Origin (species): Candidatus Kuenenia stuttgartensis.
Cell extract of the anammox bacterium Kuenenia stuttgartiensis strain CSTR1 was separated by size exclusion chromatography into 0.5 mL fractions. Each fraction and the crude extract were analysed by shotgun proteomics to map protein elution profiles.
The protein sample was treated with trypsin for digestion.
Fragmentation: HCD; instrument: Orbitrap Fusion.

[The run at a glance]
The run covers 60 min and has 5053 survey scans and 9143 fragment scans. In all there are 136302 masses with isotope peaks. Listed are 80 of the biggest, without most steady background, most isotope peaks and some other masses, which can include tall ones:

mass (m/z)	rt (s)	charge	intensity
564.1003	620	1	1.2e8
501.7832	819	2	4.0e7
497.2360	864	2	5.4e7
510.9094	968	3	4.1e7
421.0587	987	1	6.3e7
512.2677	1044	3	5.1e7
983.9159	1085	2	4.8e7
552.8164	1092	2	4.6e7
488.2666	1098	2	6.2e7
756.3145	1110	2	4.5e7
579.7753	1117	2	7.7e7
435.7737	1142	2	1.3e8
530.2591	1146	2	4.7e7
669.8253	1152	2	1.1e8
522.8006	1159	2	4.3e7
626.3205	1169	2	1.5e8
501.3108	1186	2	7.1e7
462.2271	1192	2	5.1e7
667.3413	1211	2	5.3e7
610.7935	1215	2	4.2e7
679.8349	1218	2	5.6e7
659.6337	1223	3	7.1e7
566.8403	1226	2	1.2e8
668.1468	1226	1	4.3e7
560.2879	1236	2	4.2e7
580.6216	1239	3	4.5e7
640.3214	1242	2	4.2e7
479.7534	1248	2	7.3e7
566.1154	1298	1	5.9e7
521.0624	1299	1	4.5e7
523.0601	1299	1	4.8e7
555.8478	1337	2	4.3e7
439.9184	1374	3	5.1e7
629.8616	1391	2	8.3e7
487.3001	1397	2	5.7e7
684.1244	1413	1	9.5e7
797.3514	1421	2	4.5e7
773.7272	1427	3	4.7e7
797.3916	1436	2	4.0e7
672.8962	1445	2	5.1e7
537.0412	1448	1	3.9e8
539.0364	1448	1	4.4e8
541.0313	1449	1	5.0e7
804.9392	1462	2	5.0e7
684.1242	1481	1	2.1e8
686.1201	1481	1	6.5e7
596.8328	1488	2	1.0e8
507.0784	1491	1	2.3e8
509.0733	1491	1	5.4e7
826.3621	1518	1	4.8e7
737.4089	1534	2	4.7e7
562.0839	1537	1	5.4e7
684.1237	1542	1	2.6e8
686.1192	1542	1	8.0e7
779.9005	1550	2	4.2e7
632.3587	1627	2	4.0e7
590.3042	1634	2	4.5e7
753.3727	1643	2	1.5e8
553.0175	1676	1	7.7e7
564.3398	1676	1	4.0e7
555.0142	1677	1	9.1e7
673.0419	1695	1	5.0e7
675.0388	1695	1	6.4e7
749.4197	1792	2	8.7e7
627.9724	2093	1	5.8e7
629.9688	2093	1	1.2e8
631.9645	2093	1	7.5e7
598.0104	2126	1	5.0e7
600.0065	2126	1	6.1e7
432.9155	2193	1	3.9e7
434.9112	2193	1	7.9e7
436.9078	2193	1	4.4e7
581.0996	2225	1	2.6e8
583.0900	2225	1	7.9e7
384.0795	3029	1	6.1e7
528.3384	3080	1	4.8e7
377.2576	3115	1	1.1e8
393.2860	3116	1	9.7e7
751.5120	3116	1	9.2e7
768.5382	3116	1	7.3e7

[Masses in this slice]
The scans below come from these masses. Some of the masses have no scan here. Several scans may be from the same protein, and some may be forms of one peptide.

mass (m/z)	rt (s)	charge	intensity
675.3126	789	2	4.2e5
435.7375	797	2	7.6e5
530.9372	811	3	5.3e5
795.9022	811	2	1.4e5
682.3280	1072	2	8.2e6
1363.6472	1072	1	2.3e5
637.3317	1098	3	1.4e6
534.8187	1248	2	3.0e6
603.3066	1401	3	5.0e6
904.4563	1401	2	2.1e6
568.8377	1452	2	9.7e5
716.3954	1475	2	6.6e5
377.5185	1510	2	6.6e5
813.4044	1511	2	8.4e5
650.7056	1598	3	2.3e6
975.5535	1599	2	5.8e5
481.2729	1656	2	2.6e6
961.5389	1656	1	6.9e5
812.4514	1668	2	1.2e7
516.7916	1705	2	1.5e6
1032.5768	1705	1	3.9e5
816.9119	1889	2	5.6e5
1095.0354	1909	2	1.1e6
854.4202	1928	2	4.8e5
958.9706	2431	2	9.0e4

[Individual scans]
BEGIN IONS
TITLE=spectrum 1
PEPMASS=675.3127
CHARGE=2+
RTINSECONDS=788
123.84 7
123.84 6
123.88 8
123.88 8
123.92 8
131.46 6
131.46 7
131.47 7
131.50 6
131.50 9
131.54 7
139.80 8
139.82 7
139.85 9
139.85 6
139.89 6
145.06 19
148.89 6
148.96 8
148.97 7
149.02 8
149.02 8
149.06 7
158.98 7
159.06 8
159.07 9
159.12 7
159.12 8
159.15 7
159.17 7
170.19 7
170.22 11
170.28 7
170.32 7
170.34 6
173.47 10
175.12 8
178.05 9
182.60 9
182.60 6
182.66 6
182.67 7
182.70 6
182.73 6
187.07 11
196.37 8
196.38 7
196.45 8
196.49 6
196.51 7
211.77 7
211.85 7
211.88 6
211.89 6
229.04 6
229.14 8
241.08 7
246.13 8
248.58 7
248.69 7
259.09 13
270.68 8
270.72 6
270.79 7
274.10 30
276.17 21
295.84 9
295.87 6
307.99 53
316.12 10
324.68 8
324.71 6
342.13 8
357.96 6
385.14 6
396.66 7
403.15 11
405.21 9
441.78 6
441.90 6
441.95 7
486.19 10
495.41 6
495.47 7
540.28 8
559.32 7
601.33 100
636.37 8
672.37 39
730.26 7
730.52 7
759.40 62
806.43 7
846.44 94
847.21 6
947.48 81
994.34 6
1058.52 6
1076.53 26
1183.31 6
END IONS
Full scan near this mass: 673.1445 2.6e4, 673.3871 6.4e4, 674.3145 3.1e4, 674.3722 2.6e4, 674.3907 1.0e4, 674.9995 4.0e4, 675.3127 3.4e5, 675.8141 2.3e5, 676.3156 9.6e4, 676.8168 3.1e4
Matched peaks: 175.12 (y1 +R); 276.17 (y2 +T); 405.21 (y3 +E); 601.33 (y5 +PV); 672.37 (y6 +A); 759.40 (y7 +S); 846.44 (y8 +S); 947.48 (y9 +T); 1076.53 (y10 +E); 145.06 (b2 +SG); 274.10 (b3 +E); 403.15 (b4 +E); 1058.52 (y10-H2O); 385.14 (b4-H2O); 486.19 (b5-H2O); 187.07 (internal-GE); 241.08 (internal-EE-H2O); 259.09 (internal-EE); 316.12 (internal-GEE)
First choice: SGEETSSAPVETR
Confidence: secure, 99%

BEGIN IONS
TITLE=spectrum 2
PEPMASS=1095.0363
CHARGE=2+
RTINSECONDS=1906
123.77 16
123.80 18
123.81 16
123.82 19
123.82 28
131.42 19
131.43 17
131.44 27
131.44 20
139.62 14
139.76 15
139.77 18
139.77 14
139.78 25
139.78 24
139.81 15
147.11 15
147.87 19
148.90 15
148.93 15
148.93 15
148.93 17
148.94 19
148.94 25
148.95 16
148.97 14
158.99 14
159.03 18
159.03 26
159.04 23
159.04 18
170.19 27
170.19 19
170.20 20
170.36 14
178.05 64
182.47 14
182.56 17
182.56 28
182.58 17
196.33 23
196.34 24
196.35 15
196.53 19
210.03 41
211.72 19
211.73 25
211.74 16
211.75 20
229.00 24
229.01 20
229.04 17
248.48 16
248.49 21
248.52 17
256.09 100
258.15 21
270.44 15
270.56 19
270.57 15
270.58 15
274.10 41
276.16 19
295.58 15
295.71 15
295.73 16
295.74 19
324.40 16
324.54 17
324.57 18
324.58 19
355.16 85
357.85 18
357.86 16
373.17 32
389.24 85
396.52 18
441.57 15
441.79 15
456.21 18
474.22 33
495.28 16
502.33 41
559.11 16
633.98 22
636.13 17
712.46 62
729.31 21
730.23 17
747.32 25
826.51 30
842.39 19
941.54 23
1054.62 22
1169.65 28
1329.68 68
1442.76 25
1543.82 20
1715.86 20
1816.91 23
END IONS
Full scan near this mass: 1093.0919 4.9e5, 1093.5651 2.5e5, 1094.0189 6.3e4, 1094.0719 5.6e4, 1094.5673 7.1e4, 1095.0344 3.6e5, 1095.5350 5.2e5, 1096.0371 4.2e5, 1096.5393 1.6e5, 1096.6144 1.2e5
Matched peaks: 147.11 (y1 +K); 276.16 (y2 +E); 389.24 (y3 +L); 502.33 (y4 +I); 712.46 (y6 +PI); 826.51 (y7 +N); 941.54 (y8 +D); 1054.62 (y9 +L); 1169.65 (y10 +D); 1329.68 (y11 +C(cam)); 1442.76 (y12 +L); 1543.82 (y13 +T); 1715.86 (y15 +GD); 1816.91 (y16 +T); 274.10 (b2 +(cam)-DT); 373.17 (b3 +V); 474.22 (b4 +T); 747.32 (b7 +GDT); 258.15 (y2-H2O); 256.09 (b2-H2O); 355.16 (b3-H2O); 456.21 (b4-H2O); 729.31 (b7-H2O); 842.39 (b8-H2O)
First choice: (cam)-DTVTGDTLC(cam)DLDNPIILEK
Confidence: favoured, 65%

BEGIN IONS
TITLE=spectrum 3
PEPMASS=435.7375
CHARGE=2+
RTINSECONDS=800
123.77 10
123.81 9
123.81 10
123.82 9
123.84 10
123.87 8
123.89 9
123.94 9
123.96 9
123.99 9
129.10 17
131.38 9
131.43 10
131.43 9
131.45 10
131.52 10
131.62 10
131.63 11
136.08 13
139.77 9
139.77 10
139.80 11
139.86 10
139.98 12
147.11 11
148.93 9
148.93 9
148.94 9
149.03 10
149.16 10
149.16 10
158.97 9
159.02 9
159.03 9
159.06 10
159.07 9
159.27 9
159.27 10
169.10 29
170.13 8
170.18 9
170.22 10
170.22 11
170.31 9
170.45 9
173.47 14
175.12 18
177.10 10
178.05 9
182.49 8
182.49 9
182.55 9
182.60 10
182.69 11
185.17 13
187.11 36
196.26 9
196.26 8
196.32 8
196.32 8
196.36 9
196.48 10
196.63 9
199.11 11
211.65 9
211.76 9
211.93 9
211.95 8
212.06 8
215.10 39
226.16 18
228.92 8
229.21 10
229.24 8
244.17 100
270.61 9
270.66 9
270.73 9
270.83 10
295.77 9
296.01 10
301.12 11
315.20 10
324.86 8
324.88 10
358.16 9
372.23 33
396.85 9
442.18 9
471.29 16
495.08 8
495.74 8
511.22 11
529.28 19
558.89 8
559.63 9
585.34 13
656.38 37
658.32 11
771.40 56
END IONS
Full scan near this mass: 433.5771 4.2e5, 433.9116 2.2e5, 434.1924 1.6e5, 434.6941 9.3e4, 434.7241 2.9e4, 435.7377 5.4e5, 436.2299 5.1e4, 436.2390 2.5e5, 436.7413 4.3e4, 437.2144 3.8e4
Matched peaks: 147.11 (y1 +K); 244.17 (y2 +P); 315.20 (y3 +A); 372.23 (y4 +G); 471.29 (y5 +V); 585.34 (y6 +N); 656.38 (y7 +A); 771.40 (y8 +D); 215.10 (b2 +VD); 129.10 (y1-H2O); 226.16 (y2-H2O); 187.11 (a2); 301.12 (internal-DAN)
First choice: VDANVGAPK
Confidence: secure, 99%

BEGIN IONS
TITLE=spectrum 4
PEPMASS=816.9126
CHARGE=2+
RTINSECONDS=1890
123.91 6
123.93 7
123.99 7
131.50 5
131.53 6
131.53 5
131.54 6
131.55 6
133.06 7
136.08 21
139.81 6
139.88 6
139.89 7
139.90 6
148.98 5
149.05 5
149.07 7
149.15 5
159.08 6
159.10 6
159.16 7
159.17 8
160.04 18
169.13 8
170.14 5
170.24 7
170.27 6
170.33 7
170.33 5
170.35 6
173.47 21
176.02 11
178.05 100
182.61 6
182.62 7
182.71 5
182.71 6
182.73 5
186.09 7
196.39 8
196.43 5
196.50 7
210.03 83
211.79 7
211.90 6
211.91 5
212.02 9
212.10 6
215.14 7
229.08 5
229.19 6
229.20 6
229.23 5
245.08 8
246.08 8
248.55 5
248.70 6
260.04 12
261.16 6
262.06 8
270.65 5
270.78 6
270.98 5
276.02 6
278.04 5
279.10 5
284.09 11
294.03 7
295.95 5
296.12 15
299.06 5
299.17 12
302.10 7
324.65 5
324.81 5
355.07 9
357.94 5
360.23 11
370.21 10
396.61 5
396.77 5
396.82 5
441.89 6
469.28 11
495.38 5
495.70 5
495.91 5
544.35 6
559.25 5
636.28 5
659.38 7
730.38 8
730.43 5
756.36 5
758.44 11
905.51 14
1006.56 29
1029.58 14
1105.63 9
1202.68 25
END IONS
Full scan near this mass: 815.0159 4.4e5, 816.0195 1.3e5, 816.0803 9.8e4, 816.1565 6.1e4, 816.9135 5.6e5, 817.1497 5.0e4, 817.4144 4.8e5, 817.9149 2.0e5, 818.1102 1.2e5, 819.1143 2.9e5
Matched peaks: 261.16 (y3 +GGK); 360.23 (y4 +V); 544.35 (y6 +AI); 659.38 (y7 +D); 758.44 (y8 +V); 905.51 (y9 +F); 1006.56 (y10 +T); 1105.63 (y11 +V); 1202.68 (y12 +P); 302.10 (b3 +EGD); 284.09 (b3-H2O); 159.08 (a2)
First choice: EGDEPVTFVDAIVGGK
Confidence: secure, 99%

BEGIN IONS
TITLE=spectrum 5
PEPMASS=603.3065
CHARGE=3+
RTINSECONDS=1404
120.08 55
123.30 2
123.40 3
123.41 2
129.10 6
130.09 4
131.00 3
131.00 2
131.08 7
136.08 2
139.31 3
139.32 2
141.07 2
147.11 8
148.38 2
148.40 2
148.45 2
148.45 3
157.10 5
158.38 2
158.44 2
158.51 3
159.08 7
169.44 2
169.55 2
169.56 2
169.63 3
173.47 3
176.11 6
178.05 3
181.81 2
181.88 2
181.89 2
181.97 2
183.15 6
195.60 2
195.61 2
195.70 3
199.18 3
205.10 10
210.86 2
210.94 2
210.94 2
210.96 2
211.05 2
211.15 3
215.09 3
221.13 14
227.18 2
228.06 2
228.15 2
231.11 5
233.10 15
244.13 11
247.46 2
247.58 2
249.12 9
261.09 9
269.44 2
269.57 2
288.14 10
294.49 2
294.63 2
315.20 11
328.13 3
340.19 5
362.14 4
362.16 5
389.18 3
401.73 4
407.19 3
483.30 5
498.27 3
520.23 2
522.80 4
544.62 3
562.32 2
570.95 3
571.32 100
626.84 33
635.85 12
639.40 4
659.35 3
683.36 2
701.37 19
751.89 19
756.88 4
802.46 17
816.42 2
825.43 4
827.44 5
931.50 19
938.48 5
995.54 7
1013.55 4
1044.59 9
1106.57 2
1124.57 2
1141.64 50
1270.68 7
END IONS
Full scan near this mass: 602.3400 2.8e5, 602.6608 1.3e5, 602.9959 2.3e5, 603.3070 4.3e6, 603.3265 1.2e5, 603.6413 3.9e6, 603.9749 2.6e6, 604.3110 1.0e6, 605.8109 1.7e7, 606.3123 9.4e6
Matched peaks: 147.11 (y1 +K); 315.20 (y3 +PA); 483.30 (y5 +PA); 639.40 (y6 +R); 802.46 (y7 +Y); 401.73 (y7++); 931.50 (y8 +E); 1044.59 (y9 +L); 522.80 (y9++); 1141.64 (y10 +P); 571.32 (y10++); 1270.68 (y11 +E); 635.85 (y11++); 701.37 (y12++ +M); 751.89 (y13++ +T); 825.43 (y14++ +F); 159.08 (b2 +GT); 407.19 (b4 +FT); 129.10 (y1-H2O); 130.09 (y1-NH3); 562.32 (y10-H2O++); 626.84 (y11-H2O++); 816.42 (y14-H2O++); 141.07 (b2-H2O); 288.14 (b3-H2O); 389.18 (b4-H2O); 520.23 (b5-H2O); 131.08 (a2); 183.15 (internal-PL-CO); 205.10 (internal-TM-CO); 211.15 (internal-PL); 215.09 (internal-TM-H2O); 221.13 (internal-TF-CO); 231.11 (internal-TF-H2O); 233.10 (internal-TM); 249.12 (internal-TF); 261.09 (internal-ME); 340.19 (internal-EPL); 362.14 (internal-TME); 659.35 (internal-PLEYR); 120.08 (immonium F); 136.08 (immonium Y)
First choice: GTFTMEPLEYRPAPAK
Confidence: secure, 99%

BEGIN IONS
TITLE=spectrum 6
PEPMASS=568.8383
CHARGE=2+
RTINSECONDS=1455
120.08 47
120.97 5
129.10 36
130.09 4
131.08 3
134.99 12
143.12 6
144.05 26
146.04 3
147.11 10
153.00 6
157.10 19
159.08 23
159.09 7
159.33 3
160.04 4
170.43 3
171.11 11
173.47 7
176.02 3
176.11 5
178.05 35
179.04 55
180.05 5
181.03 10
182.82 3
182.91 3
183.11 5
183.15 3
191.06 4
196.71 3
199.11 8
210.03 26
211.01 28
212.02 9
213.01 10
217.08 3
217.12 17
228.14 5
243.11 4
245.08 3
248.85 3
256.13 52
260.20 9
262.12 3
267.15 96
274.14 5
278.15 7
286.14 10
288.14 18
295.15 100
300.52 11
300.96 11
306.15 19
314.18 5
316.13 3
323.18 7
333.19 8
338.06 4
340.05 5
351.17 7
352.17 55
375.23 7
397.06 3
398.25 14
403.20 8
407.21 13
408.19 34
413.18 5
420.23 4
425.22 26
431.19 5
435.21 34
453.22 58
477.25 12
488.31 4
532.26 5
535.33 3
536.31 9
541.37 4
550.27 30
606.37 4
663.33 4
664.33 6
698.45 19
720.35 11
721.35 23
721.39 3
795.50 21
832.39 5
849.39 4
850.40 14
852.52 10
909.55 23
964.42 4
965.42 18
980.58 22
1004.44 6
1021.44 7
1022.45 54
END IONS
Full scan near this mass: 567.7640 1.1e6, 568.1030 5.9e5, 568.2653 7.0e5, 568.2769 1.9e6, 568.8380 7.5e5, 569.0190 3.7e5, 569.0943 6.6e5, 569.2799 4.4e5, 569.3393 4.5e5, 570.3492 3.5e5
Matched peaks: 147.11 (y1 +K); 260.20 (y2 +I); 375.23 (y3 +D); 488.31 (y4 +I); 698.45 (y6 +PL); 795.50 (y7 +P); 398.25 (y7++); 852.52 (y8 +G); 909.55 (y9 +G); 980.58 (y10 +A); 157.10 (b2 +GV); 228.14 (b3 +A); 130.09 (y1-NH3); 129.10 (a2)
First choice: GVAGGPPLIDIK
Confidence: probable, 90%

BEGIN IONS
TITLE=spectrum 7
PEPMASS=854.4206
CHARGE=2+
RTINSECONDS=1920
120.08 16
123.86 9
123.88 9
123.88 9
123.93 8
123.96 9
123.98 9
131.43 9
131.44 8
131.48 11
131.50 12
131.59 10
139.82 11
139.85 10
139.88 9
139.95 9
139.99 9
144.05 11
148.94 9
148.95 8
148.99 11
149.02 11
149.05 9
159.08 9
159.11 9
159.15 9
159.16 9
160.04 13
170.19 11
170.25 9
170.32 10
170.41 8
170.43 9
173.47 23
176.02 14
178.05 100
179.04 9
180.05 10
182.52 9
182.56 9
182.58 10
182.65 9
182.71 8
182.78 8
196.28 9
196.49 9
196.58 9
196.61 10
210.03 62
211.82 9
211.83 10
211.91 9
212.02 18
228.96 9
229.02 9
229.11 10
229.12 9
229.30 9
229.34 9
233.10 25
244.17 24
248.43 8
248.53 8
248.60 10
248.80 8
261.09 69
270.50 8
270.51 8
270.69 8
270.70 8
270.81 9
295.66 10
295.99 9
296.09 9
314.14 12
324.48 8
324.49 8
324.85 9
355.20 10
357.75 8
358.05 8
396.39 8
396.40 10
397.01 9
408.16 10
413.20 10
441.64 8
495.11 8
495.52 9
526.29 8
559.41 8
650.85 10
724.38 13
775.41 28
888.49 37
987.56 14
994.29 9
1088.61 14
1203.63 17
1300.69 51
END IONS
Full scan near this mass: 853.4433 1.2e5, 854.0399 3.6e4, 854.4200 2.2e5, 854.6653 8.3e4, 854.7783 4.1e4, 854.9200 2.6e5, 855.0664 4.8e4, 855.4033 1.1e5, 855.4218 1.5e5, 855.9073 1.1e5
Matched peaks: 244.17 (y2 +PK); 775.41 (y7); 888.49 (y8 +I); 987.56 (y9 +V); 1088.61 (y10 +T); 1203.63 (y11 +D); 1300.69 (y12 +P); 650.85 (y12++); 724.38 (y13++ +F); 261.09 (b2 +ME); 408.16 (b3 +F); 355.20 (y3-H2O); 233.10 (a2); 314.14 (internal-PDT); 413.20 (internal-PDTV); 526.29 (internal-PDTVI); 120.08 (immonium F)
First choice: MEFPDTVISMAIEPK
Confidence: secure, 99%

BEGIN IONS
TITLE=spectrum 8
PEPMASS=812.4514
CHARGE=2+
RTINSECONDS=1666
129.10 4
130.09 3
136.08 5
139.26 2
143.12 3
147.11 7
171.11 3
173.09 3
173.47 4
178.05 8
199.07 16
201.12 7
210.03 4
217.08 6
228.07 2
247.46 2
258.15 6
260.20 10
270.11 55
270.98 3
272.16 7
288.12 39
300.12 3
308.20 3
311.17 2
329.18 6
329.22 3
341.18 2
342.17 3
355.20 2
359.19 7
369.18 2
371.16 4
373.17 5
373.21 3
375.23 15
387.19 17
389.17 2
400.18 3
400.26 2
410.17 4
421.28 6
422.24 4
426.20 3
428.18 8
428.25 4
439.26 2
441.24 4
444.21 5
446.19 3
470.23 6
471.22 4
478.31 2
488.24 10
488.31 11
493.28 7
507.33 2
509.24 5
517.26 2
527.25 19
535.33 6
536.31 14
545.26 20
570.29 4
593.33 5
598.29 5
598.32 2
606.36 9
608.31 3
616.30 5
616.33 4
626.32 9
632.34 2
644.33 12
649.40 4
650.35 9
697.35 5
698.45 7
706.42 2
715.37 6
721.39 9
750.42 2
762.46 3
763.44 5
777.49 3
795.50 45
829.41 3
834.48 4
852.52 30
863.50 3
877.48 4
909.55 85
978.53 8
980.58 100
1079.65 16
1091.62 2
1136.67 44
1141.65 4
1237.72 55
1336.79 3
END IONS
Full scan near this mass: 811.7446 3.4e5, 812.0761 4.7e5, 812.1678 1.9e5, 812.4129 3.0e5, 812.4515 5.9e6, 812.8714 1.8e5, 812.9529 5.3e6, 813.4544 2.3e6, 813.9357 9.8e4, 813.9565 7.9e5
Against scan 6, the neutral mass is about 487.23 Da heavier. Recurring here: that scan's y2, y3, y4, y6, y7, y8, y9 and y10. Moved by the same mass: scan 6's b2 to 644.33 (b7 here), b3 to 715.37 (b8 here).
Matched peaks: 147.11 (y1 +K); 260.20 (y2 +I); 375.23 (y3 +D); 488.31 (y4 +I); 698.45 (y6 +PL); 795.50 (y7 +P); 852.52 (y8 +G); 909.55 (y9 +G); 980.58 (y10 +A); 1079.65 (y11 +V); 1136.67 (y12 +G); 1237.72 (y13 +T); 1336.79 (y14 +V); 217.08 (b2 +DT); 288.12 (b3 +A); 387.19 (b4 +V); 488.24 (b5 +T); 545.26 (b6 +G); 644.33 (b7 +V); 715.37 (b8 +A); 829.41 (b10 +GG); 129.10 (y1-H2O); 130.09 (y1-NH3); 777.49 (y7-H2O); 199.07 (b2-H2O); 270.11 (b3-H2O); 369.18 (b4-H2O); 470.23 (b5-H2O); 527.25 (b6-H2O); 626.32 (b7-H2O); 697.35 (b8-H2O); 359.19 (a4); 517.26 (a6); 616.33 (a7); 143.12 (internal-AV-CO); 171.11 (internal-AV); 173.09 (internal-TA); 201.12 (internal-VT); 258.15 (internal-VTG); 272.16 (internal-TAV); 308.20 (internal-PPL); 329.18 (internal-AVTG); 373.21 (internal-TAVT); 421.28 (internal-PPLI); 439.26 (internal-PLID); 536.31 (internal-PPLID); 649.40 (internal-PPLIDI)
First choice: DTAVTGVAGGPPLIDIK
Confidence: secure, 99%

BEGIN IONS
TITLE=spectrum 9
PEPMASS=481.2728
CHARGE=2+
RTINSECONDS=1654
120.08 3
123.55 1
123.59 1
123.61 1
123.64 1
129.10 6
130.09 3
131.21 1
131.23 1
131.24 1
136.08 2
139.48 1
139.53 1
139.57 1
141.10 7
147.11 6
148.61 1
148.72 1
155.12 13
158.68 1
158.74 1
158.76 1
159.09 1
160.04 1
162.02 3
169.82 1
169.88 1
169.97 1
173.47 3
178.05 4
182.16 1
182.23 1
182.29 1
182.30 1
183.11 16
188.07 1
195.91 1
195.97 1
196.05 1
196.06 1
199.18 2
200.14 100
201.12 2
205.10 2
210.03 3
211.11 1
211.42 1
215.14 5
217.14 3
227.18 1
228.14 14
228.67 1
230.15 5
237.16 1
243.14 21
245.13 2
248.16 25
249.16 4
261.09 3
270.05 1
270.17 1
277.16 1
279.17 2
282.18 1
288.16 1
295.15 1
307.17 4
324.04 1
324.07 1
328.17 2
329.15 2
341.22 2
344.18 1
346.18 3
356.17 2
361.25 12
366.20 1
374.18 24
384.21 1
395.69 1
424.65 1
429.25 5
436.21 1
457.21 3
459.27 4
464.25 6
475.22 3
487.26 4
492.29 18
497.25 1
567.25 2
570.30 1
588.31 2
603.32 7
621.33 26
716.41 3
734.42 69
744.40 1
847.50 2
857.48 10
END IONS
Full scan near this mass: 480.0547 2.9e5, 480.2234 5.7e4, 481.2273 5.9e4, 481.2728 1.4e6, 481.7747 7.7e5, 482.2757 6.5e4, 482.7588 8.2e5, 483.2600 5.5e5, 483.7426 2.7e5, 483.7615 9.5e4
Matched peaks: 147.11 (y1 +K); 248.16 (y2 +T); 361.25 (y3 +I); 492.29 (y4 +M); 621.33 (y5 +E); 734.42 (y6 +L); 847.50 (y7 +I); 228.14 (b2 +NI); 341.22 (b3 +L); 129.10 (y1-H2O); 130.09 (y1-NH3); 230.15 (y2-H2O); 603.32 (y5-H2O); 716.41 (y6-H2O); 211.11 (b2-NH3); 200.14 (a2); 199.18 (internal-IL-CO); 215.14 (internal-IT); 217.14 (internal-MI-CO); 227.18 (internal-IL); 243.14 (internal-LE); 245.13 (internal-MI); 261.09 (internal-EM); 328.17 (internal-MIT-H2O); 346.18 (internal-MIT); 356.17 (internal-LEM-H2O); 374.18 (internal-LEM); 475.22 (internal-EMIT); 487.26 (internal-ILEM)
First choice: NILEMITK
Confidence: secure, 99%

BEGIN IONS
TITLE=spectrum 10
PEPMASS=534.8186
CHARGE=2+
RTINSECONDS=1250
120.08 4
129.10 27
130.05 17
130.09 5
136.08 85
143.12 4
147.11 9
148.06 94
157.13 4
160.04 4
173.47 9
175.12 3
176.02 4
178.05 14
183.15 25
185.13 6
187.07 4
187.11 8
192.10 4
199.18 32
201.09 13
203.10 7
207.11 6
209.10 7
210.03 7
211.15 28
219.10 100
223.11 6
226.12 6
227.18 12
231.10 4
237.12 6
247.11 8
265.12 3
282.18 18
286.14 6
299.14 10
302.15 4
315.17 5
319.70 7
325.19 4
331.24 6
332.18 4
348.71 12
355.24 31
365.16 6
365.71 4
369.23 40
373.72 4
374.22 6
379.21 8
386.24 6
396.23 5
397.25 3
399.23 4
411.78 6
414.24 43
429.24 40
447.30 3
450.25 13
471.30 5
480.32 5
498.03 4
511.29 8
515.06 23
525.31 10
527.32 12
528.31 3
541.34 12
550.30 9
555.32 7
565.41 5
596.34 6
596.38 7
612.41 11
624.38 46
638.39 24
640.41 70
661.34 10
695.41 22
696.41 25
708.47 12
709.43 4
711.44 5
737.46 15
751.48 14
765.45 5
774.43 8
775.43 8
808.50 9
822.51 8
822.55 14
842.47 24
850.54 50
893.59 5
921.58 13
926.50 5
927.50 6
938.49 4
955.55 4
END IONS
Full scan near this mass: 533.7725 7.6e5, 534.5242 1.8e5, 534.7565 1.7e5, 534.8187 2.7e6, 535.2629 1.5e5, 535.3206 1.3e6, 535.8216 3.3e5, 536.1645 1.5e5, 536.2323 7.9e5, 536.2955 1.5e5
Matched peaks: 148.06 (y1 +E); 219.10 (y2 +A); 332.18 (y3 +L); 429.24 (y4 +P); 528.31 (y5 +V); 842.47 (y8 +KGE); 955.55 (y9 +I); 227.18 (b2 +II); 541.34 (b5 +KGE); 640.41 (b6 +V); 737.46 (b7 +P); 369.23 (b7++); 850.54 (b8 +L); 921.58 (b9 +A); 130.05 (y1-H2O); 201.09 (y2-H2O); 199.18 (a2); 612.41 (a6); 822.55 (a8); 893.59 (a9); 282.18 (internal-PLA); 286.14 (internal-GEV); 315.17 (internal-KGE); 414.24 (internal-KGEV)
First choice: IIKGEVPLAE
Confidence: secure, 99%

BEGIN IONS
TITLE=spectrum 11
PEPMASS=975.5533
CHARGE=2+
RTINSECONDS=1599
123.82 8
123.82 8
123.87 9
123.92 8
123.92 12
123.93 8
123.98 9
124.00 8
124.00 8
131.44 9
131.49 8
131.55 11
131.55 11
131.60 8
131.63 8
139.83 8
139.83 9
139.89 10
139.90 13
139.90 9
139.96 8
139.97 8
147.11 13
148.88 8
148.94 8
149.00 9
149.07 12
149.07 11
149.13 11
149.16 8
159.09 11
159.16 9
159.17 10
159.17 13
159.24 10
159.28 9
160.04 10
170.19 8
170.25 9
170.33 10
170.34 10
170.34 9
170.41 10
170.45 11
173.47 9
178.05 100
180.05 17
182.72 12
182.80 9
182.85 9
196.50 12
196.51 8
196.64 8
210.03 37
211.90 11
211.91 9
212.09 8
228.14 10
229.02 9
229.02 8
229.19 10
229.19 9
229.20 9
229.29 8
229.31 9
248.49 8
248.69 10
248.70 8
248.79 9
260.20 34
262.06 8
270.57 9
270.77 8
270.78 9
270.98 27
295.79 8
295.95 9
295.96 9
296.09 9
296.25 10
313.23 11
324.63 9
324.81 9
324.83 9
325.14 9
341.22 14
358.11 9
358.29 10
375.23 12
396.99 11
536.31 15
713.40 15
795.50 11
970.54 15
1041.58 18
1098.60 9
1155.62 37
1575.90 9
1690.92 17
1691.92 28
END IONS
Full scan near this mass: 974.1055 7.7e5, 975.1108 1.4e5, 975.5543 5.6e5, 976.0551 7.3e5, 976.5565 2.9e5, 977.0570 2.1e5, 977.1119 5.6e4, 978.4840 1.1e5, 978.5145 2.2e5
Relative to scan 8, this peptide measures about 326.20 Da heavier. Shared peaks include that scan's y1, y2, y3 and y7. Shifted by that mass: that scan's b4 to 713.40 (b7 here), b7 to 970.54 (b10 here), b8 to 1041.58 (b11 here), b10 to 1155.62 (b13 here).
Matched peaks: 147.11 (y1 +K); 260.20 (y2 +I); 375.23 (y3 +D); 795.50 (y7); 713.40 (b7); 970.54 (b10 +TGV); 1041.58 (b11 +A); 1098.60 (b12 +G); 1155.62 (b13 +G); 1575.90 (b17); 1690.92 (b18 +D); 1691.92 (b18 isotope)
First choice: GIRDTAVTGVAGGPPLIDIK
Confidence: probable, 90%

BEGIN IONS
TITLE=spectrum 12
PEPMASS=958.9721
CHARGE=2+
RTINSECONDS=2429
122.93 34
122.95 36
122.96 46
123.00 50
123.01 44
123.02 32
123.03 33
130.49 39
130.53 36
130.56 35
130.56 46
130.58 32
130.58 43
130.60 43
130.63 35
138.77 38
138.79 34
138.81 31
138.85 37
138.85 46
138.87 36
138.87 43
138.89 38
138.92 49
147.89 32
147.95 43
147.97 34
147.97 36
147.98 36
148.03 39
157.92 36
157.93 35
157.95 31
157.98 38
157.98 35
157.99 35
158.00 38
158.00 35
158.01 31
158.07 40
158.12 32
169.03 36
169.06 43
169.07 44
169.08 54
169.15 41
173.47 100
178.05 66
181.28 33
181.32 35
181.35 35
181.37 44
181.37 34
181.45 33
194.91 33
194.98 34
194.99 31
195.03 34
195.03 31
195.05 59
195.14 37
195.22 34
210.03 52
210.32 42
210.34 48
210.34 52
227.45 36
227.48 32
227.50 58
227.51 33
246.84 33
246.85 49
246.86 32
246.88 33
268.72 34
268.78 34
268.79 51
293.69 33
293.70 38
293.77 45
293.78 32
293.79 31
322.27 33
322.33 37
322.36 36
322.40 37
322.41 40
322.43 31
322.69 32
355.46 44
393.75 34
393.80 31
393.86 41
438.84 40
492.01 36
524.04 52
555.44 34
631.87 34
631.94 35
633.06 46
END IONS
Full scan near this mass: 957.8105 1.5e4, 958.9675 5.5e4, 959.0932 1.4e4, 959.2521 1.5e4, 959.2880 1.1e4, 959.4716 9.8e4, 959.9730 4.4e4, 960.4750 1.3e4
Matched peaks: none made
First choice: no confident match

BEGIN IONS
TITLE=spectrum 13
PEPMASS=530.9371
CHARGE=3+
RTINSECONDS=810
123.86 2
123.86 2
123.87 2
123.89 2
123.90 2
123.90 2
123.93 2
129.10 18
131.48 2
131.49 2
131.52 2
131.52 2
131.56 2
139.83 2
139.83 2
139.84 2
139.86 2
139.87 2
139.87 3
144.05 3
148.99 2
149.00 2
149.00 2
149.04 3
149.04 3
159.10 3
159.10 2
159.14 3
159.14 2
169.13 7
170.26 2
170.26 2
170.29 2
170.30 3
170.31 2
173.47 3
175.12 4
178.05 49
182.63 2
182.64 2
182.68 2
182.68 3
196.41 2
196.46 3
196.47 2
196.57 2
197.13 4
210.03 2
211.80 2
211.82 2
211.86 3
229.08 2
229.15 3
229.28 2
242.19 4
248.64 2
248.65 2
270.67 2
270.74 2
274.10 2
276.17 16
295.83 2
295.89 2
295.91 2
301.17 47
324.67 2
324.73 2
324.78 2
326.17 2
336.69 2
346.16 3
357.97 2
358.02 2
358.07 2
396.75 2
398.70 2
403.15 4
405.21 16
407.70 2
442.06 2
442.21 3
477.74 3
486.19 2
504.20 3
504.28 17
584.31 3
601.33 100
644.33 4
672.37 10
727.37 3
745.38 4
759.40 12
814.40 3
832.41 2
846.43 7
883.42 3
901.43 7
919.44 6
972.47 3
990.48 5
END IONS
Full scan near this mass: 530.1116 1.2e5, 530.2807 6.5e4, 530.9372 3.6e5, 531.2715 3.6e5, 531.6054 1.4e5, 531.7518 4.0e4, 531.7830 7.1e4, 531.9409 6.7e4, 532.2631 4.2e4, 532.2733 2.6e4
Against scan 1, the neutral mass is about 241.18 Da heavier. Shared peaks include scan 1's y1, y2, y3, y5, y6, y7 and y8. Shifted by that mass: scan 1's b4 to 644.33 (b6 here).
Matched peaks: 175.12 (y1 +R); 276.17 (y2 +T); 405.21 (y3 +E); 504.28 (y4 +V); 601.33 (y5 +P); 301.17 (y5++); 672.37 (y6 +A); 336.69 (y6++); 759.40 (y7 +S); 846.43 (y8 +S); 242.19 (b2 +LK); 644.33 (b6); 745.38 (b7 +T); 832.41 (b8 +S); 919.44 (b9 +S); 990.48 (b10 +A); 584.31 (y5-NH3); 727.37 (b7-H2O); 814.40 (b8-H2O); 407.70 (b8-H2O++); 901.43 (b9-H2O); 972.47 (b10-H2O); 169.13 (internal-PV-CO); 197.13 (internal-PV); 274.10 (internal-SGE); 326.17 (internal-PVE); 403.15 (internal-SGEE)
First choice: LKSGEETSSAPVETR
Confidence: secure, 98%

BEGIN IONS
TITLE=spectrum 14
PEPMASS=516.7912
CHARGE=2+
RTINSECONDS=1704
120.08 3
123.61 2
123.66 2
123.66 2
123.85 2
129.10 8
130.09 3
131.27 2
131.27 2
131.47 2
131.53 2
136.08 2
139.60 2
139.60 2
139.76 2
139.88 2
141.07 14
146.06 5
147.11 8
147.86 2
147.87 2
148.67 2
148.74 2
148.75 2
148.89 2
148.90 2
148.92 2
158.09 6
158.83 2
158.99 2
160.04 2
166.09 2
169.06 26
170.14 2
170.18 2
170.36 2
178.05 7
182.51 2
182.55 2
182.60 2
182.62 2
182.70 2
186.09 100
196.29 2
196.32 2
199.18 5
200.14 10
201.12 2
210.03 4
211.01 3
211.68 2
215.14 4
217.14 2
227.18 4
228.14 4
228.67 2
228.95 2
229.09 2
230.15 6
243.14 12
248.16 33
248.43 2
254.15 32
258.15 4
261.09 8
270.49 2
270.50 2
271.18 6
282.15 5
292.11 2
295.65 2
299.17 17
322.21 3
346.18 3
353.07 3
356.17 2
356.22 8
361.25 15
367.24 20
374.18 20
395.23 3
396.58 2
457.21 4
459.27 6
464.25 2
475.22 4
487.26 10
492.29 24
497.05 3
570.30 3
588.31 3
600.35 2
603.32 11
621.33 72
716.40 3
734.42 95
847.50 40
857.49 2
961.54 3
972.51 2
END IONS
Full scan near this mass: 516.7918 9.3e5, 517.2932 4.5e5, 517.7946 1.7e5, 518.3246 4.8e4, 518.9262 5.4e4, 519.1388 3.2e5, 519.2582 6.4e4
Compared with scan 9, this peptide measures about 71.04 Da heavier. Shared peaks include scan 9's y1, y2, y3, y4, y5, y6 and y7. Moved by the same mass: scan 9's b2 to 299.17 (b3 here).
Matched peaks: 147.11 (y1 +K); 248.16 (y2 +T); 361.25 (y3 +I); 492.29 (y4 +M); 621.33 (y5 +E); 734.42 (y6 +L); 847.50 (y7 +I); 961.54 (y8 +N); 186.09 (b2 +AN); 299.17 (b3 +I); 129.10 (y1-H2O); 130.09 (y1-NH3); 230.15 (y2-H2O); 603.32 (y5-H2O); 716.40 (y6-H2O); 169.06 (b2-NH3); 282.15 (b3-NH3); 395.23 (b4-NH3); 158.09 (a2); 271.18 (a3); 199.18 (internal-IL-CO); 200.14 (internal-NI-CO); 215.14 (internal-IT); 227.18 (internal-IL); 228.14 (internal-NI); 243.14 (internal-LE); 261.09 (internal-EM); 346.18 (internal-MIT); 356.17 (internal-LEM-H2O); 356.22 (internal-ILE); 374.18 (internal-LEM); 475.22 (internal-EMIT); 487.26 (internal-ILEM)
First choice: ANILEMITK
Confidence: secure, 99%

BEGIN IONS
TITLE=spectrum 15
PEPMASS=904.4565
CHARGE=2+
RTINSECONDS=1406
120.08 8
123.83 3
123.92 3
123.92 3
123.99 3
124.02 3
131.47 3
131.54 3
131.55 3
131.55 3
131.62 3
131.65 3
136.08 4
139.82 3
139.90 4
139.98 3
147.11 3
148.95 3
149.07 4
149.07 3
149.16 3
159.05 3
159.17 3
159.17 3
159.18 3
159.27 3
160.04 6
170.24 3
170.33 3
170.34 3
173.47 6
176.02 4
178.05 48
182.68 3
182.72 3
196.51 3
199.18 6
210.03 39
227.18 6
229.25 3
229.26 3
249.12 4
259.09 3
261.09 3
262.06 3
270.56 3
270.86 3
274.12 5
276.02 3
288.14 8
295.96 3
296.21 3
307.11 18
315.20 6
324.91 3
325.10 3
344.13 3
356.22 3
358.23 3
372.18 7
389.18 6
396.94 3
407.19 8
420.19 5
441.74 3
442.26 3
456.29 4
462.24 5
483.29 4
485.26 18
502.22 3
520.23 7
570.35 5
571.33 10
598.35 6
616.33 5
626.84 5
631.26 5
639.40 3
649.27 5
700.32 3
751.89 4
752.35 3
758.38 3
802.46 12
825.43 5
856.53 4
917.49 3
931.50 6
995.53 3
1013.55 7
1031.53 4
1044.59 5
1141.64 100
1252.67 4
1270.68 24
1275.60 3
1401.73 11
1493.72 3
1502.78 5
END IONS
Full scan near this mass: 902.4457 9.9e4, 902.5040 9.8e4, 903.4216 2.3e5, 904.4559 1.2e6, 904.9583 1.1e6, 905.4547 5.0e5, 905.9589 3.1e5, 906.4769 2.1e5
The same neutral mass as scan 5, at another charge and at about the same time. Recurring here: scan 5's y7, y8, y9, y10, y10++, y11, y13++ and y14++.
Matched peaks: 147.11 (y1 +K); 315.20 (y3 +PA); 483.29 (y5 +PA); 639.40 (y6 +R); 802.46 (y7 +Y); 931.50 (y8 +E); 1044.59 (y9 +L); 1141.64 (y10 +P); 571.33 (y10++); 1270.68 (y11 +E); 1401.73 (y12 +M); 1502.78 (y13 +T); 751.89 (y13++); 825.43 (y14++ +F); 407.19 (b4); 1493.72 (b13); 1252.67 (y11-H2O); 626.84 (y11-H2O++); 288.14 (b3-H2O); 389.18 (b4-H2O); 520.23 (b5-H2O); 649.27 (b6-H2O); 249.12 (internal-TF); 261.09 (internal-ME); 120.08 (immonium F); 136.08 (immonium Y)
First choice: GTFTMEPLEYRPAPAK
Confidence: secure, 99%

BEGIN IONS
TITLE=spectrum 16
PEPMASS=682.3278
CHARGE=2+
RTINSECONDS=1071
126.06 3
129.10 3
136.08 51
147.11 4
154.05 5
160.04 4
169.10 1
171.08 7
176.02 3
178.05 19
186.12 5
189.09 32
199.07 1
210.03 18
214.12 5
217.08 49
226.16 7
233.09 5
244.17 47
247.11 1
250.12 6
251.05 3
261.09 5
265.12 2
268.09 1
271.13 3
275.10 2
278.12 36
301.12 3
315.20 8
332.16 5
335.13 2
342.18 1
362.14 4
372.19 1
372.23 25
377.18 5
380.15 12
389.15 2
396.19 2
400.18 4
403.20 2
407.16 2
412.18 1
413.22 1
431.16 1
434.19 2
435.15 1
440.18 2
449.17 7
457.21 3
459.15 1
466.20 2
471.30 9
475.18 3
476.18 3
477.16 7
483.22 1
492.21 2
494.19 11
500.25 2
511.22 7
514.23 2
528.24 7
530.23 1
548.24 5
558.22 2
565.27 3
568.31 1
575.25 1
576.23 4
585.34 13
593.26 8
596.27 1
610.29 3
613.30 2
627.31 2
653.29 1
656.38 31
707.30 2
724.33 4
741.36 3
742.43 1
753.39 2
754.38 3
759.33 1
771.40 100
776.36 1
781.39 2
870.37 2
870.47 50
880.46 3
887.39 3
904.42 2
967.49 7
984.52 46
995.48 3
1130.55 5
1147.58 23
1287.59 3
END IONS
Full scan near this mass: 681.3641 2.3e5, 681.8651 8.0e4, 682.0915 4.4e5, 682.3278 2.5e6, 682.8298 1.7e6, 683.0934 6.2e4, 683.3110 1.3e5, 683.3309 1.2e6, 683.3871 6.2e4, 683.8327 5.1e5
Against scan 3, the neutral mass is about 493.18 Da heavier. The peaks in common include scan 3's y1, y2, y3, y4, y5, y6, y7 and y8.
Matched peaks: 147.11 (y1 +K); 244.17 (y2 +P); 315.20 (y3 +A); 372.23 (y4 +G); 471.30 (y5 +V); 585.34 (y6 +N); 656.38 (y7 +A); 771.40 (y8 +D); 870.47 (y9 +V); 984.52 (y10 +N); 1147.58 (y11 +Y); 217.08 (b2 +SE); 380.15 (b3 +Y); 494.19 (b4 +N); 593.26 (b5 +V); 129.10 (y1-H2O); 226.16 (y2-H2O); 568.31 (y6-NH3); 753.39 (y8-H2O); 754.38 (y8-NH3); 967.49 (y10-NH3); 1130.55 (y11-NH3); 199.07 (b2-H2O); 362.14 (b3-H2O); 476.18 (b4-H2O); 477.16 (b4-NH3); 575.25 (b5-H2O); 576.23 (b5-NH3); 189.09 (a2); 466.20 (a4); 565.27 (a5); 169.10 (internal-AP); 186.12 (internal-NV-CO); 214.12 (internal-NV); 250.12 (internal-YN-CO); 278.12 (internal-YN); 301.12 (internal-DAN); 342.18 (internal-ANVG); 377.18 (internal-YNV); 389.15 (internal-EYN-H2O); 400.18 (internal-NVDA); 407.16 (internal-EYN); 492.21 (internal-YNVD); 136.08 (immonium Y)
First choice: SEYNVDANVGAPK
Confidence: secure, 99%

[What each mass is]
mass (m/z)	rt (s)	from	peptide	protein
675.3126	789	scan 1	SGEETSSAPVETR	Exonuclease SbcC (Q1PZM2)
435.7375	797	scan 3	VDANVGAPK	fusA
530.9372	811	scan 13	LKSGEETSSAPVETR	Exonuclease SbcC (Q1PZM2)
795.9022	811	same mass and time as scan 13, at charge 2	LKSGEETSSAPVETR	Exonuclease SbcC (Q1PZM2)
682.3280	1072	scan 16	SEYNVDANVGAPK	fusA
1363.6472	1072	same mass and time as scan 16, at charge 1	SEYNVDANVGAPK	fusA
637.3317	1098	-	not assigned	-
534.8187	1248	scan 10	IIKGEVPLAE	fusA
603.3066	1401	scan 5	GTFTMEPLEYRPAPAK	fusA
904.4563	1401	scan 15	GTFTMEPLEYRPAPAK	fusA
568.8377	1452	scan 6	GVAGGPPLIDIK	fusA
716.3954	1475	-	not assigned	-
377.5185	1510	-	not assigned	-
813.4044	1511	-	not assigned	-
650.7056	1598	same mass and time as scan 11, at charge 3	GIRDTAVTGVAGGPPLIDIK	fusA
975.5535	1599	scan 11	GIRDTAVTGVAGGPPLIDIK	fusA
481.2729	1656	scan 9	NILEMITK	fusA
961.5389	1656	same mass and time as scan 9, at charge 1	NILEMITK	fusA
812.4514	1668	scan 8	DTAVTGVAGGPPLIDIK	fusA
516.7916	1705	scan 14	ANILEMITK	fusA
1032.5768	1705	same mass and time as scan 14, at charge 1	ANILEMITK	fusA
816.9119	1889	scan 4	EGDEPVTFVDAIVGGK	fusA
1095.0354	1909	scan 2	(cam)-DTVTGDTLC(cam)DLDNPIILEK (uncertain)	fusA, if the peptide is right
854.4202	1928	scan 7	MEFPDTVISMAIEPK	fusA
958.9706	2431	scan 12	not assigned	-

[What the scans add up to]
- Scans 1 and 13: 2 peptides of Exonuclease SbcC (KsCSTR_07100, Q1PZM2, Kuenenia stuttgartiensis). These scans cover residues 204-218 of its 269 residues.
- Scans 3, 4, 5, 6, 7, 8, 9, 10, 11, 14, 15 and 16: 11 peptides of Elongation factor G (fusA, Q1Q141, Kuenenia stuttgartiensis). These scans cover residues 398-412, 464-476, 515-530, 542-561, 626-634, 639-648 and 664-679 of its 685 residues. Scan 2 may belong here too.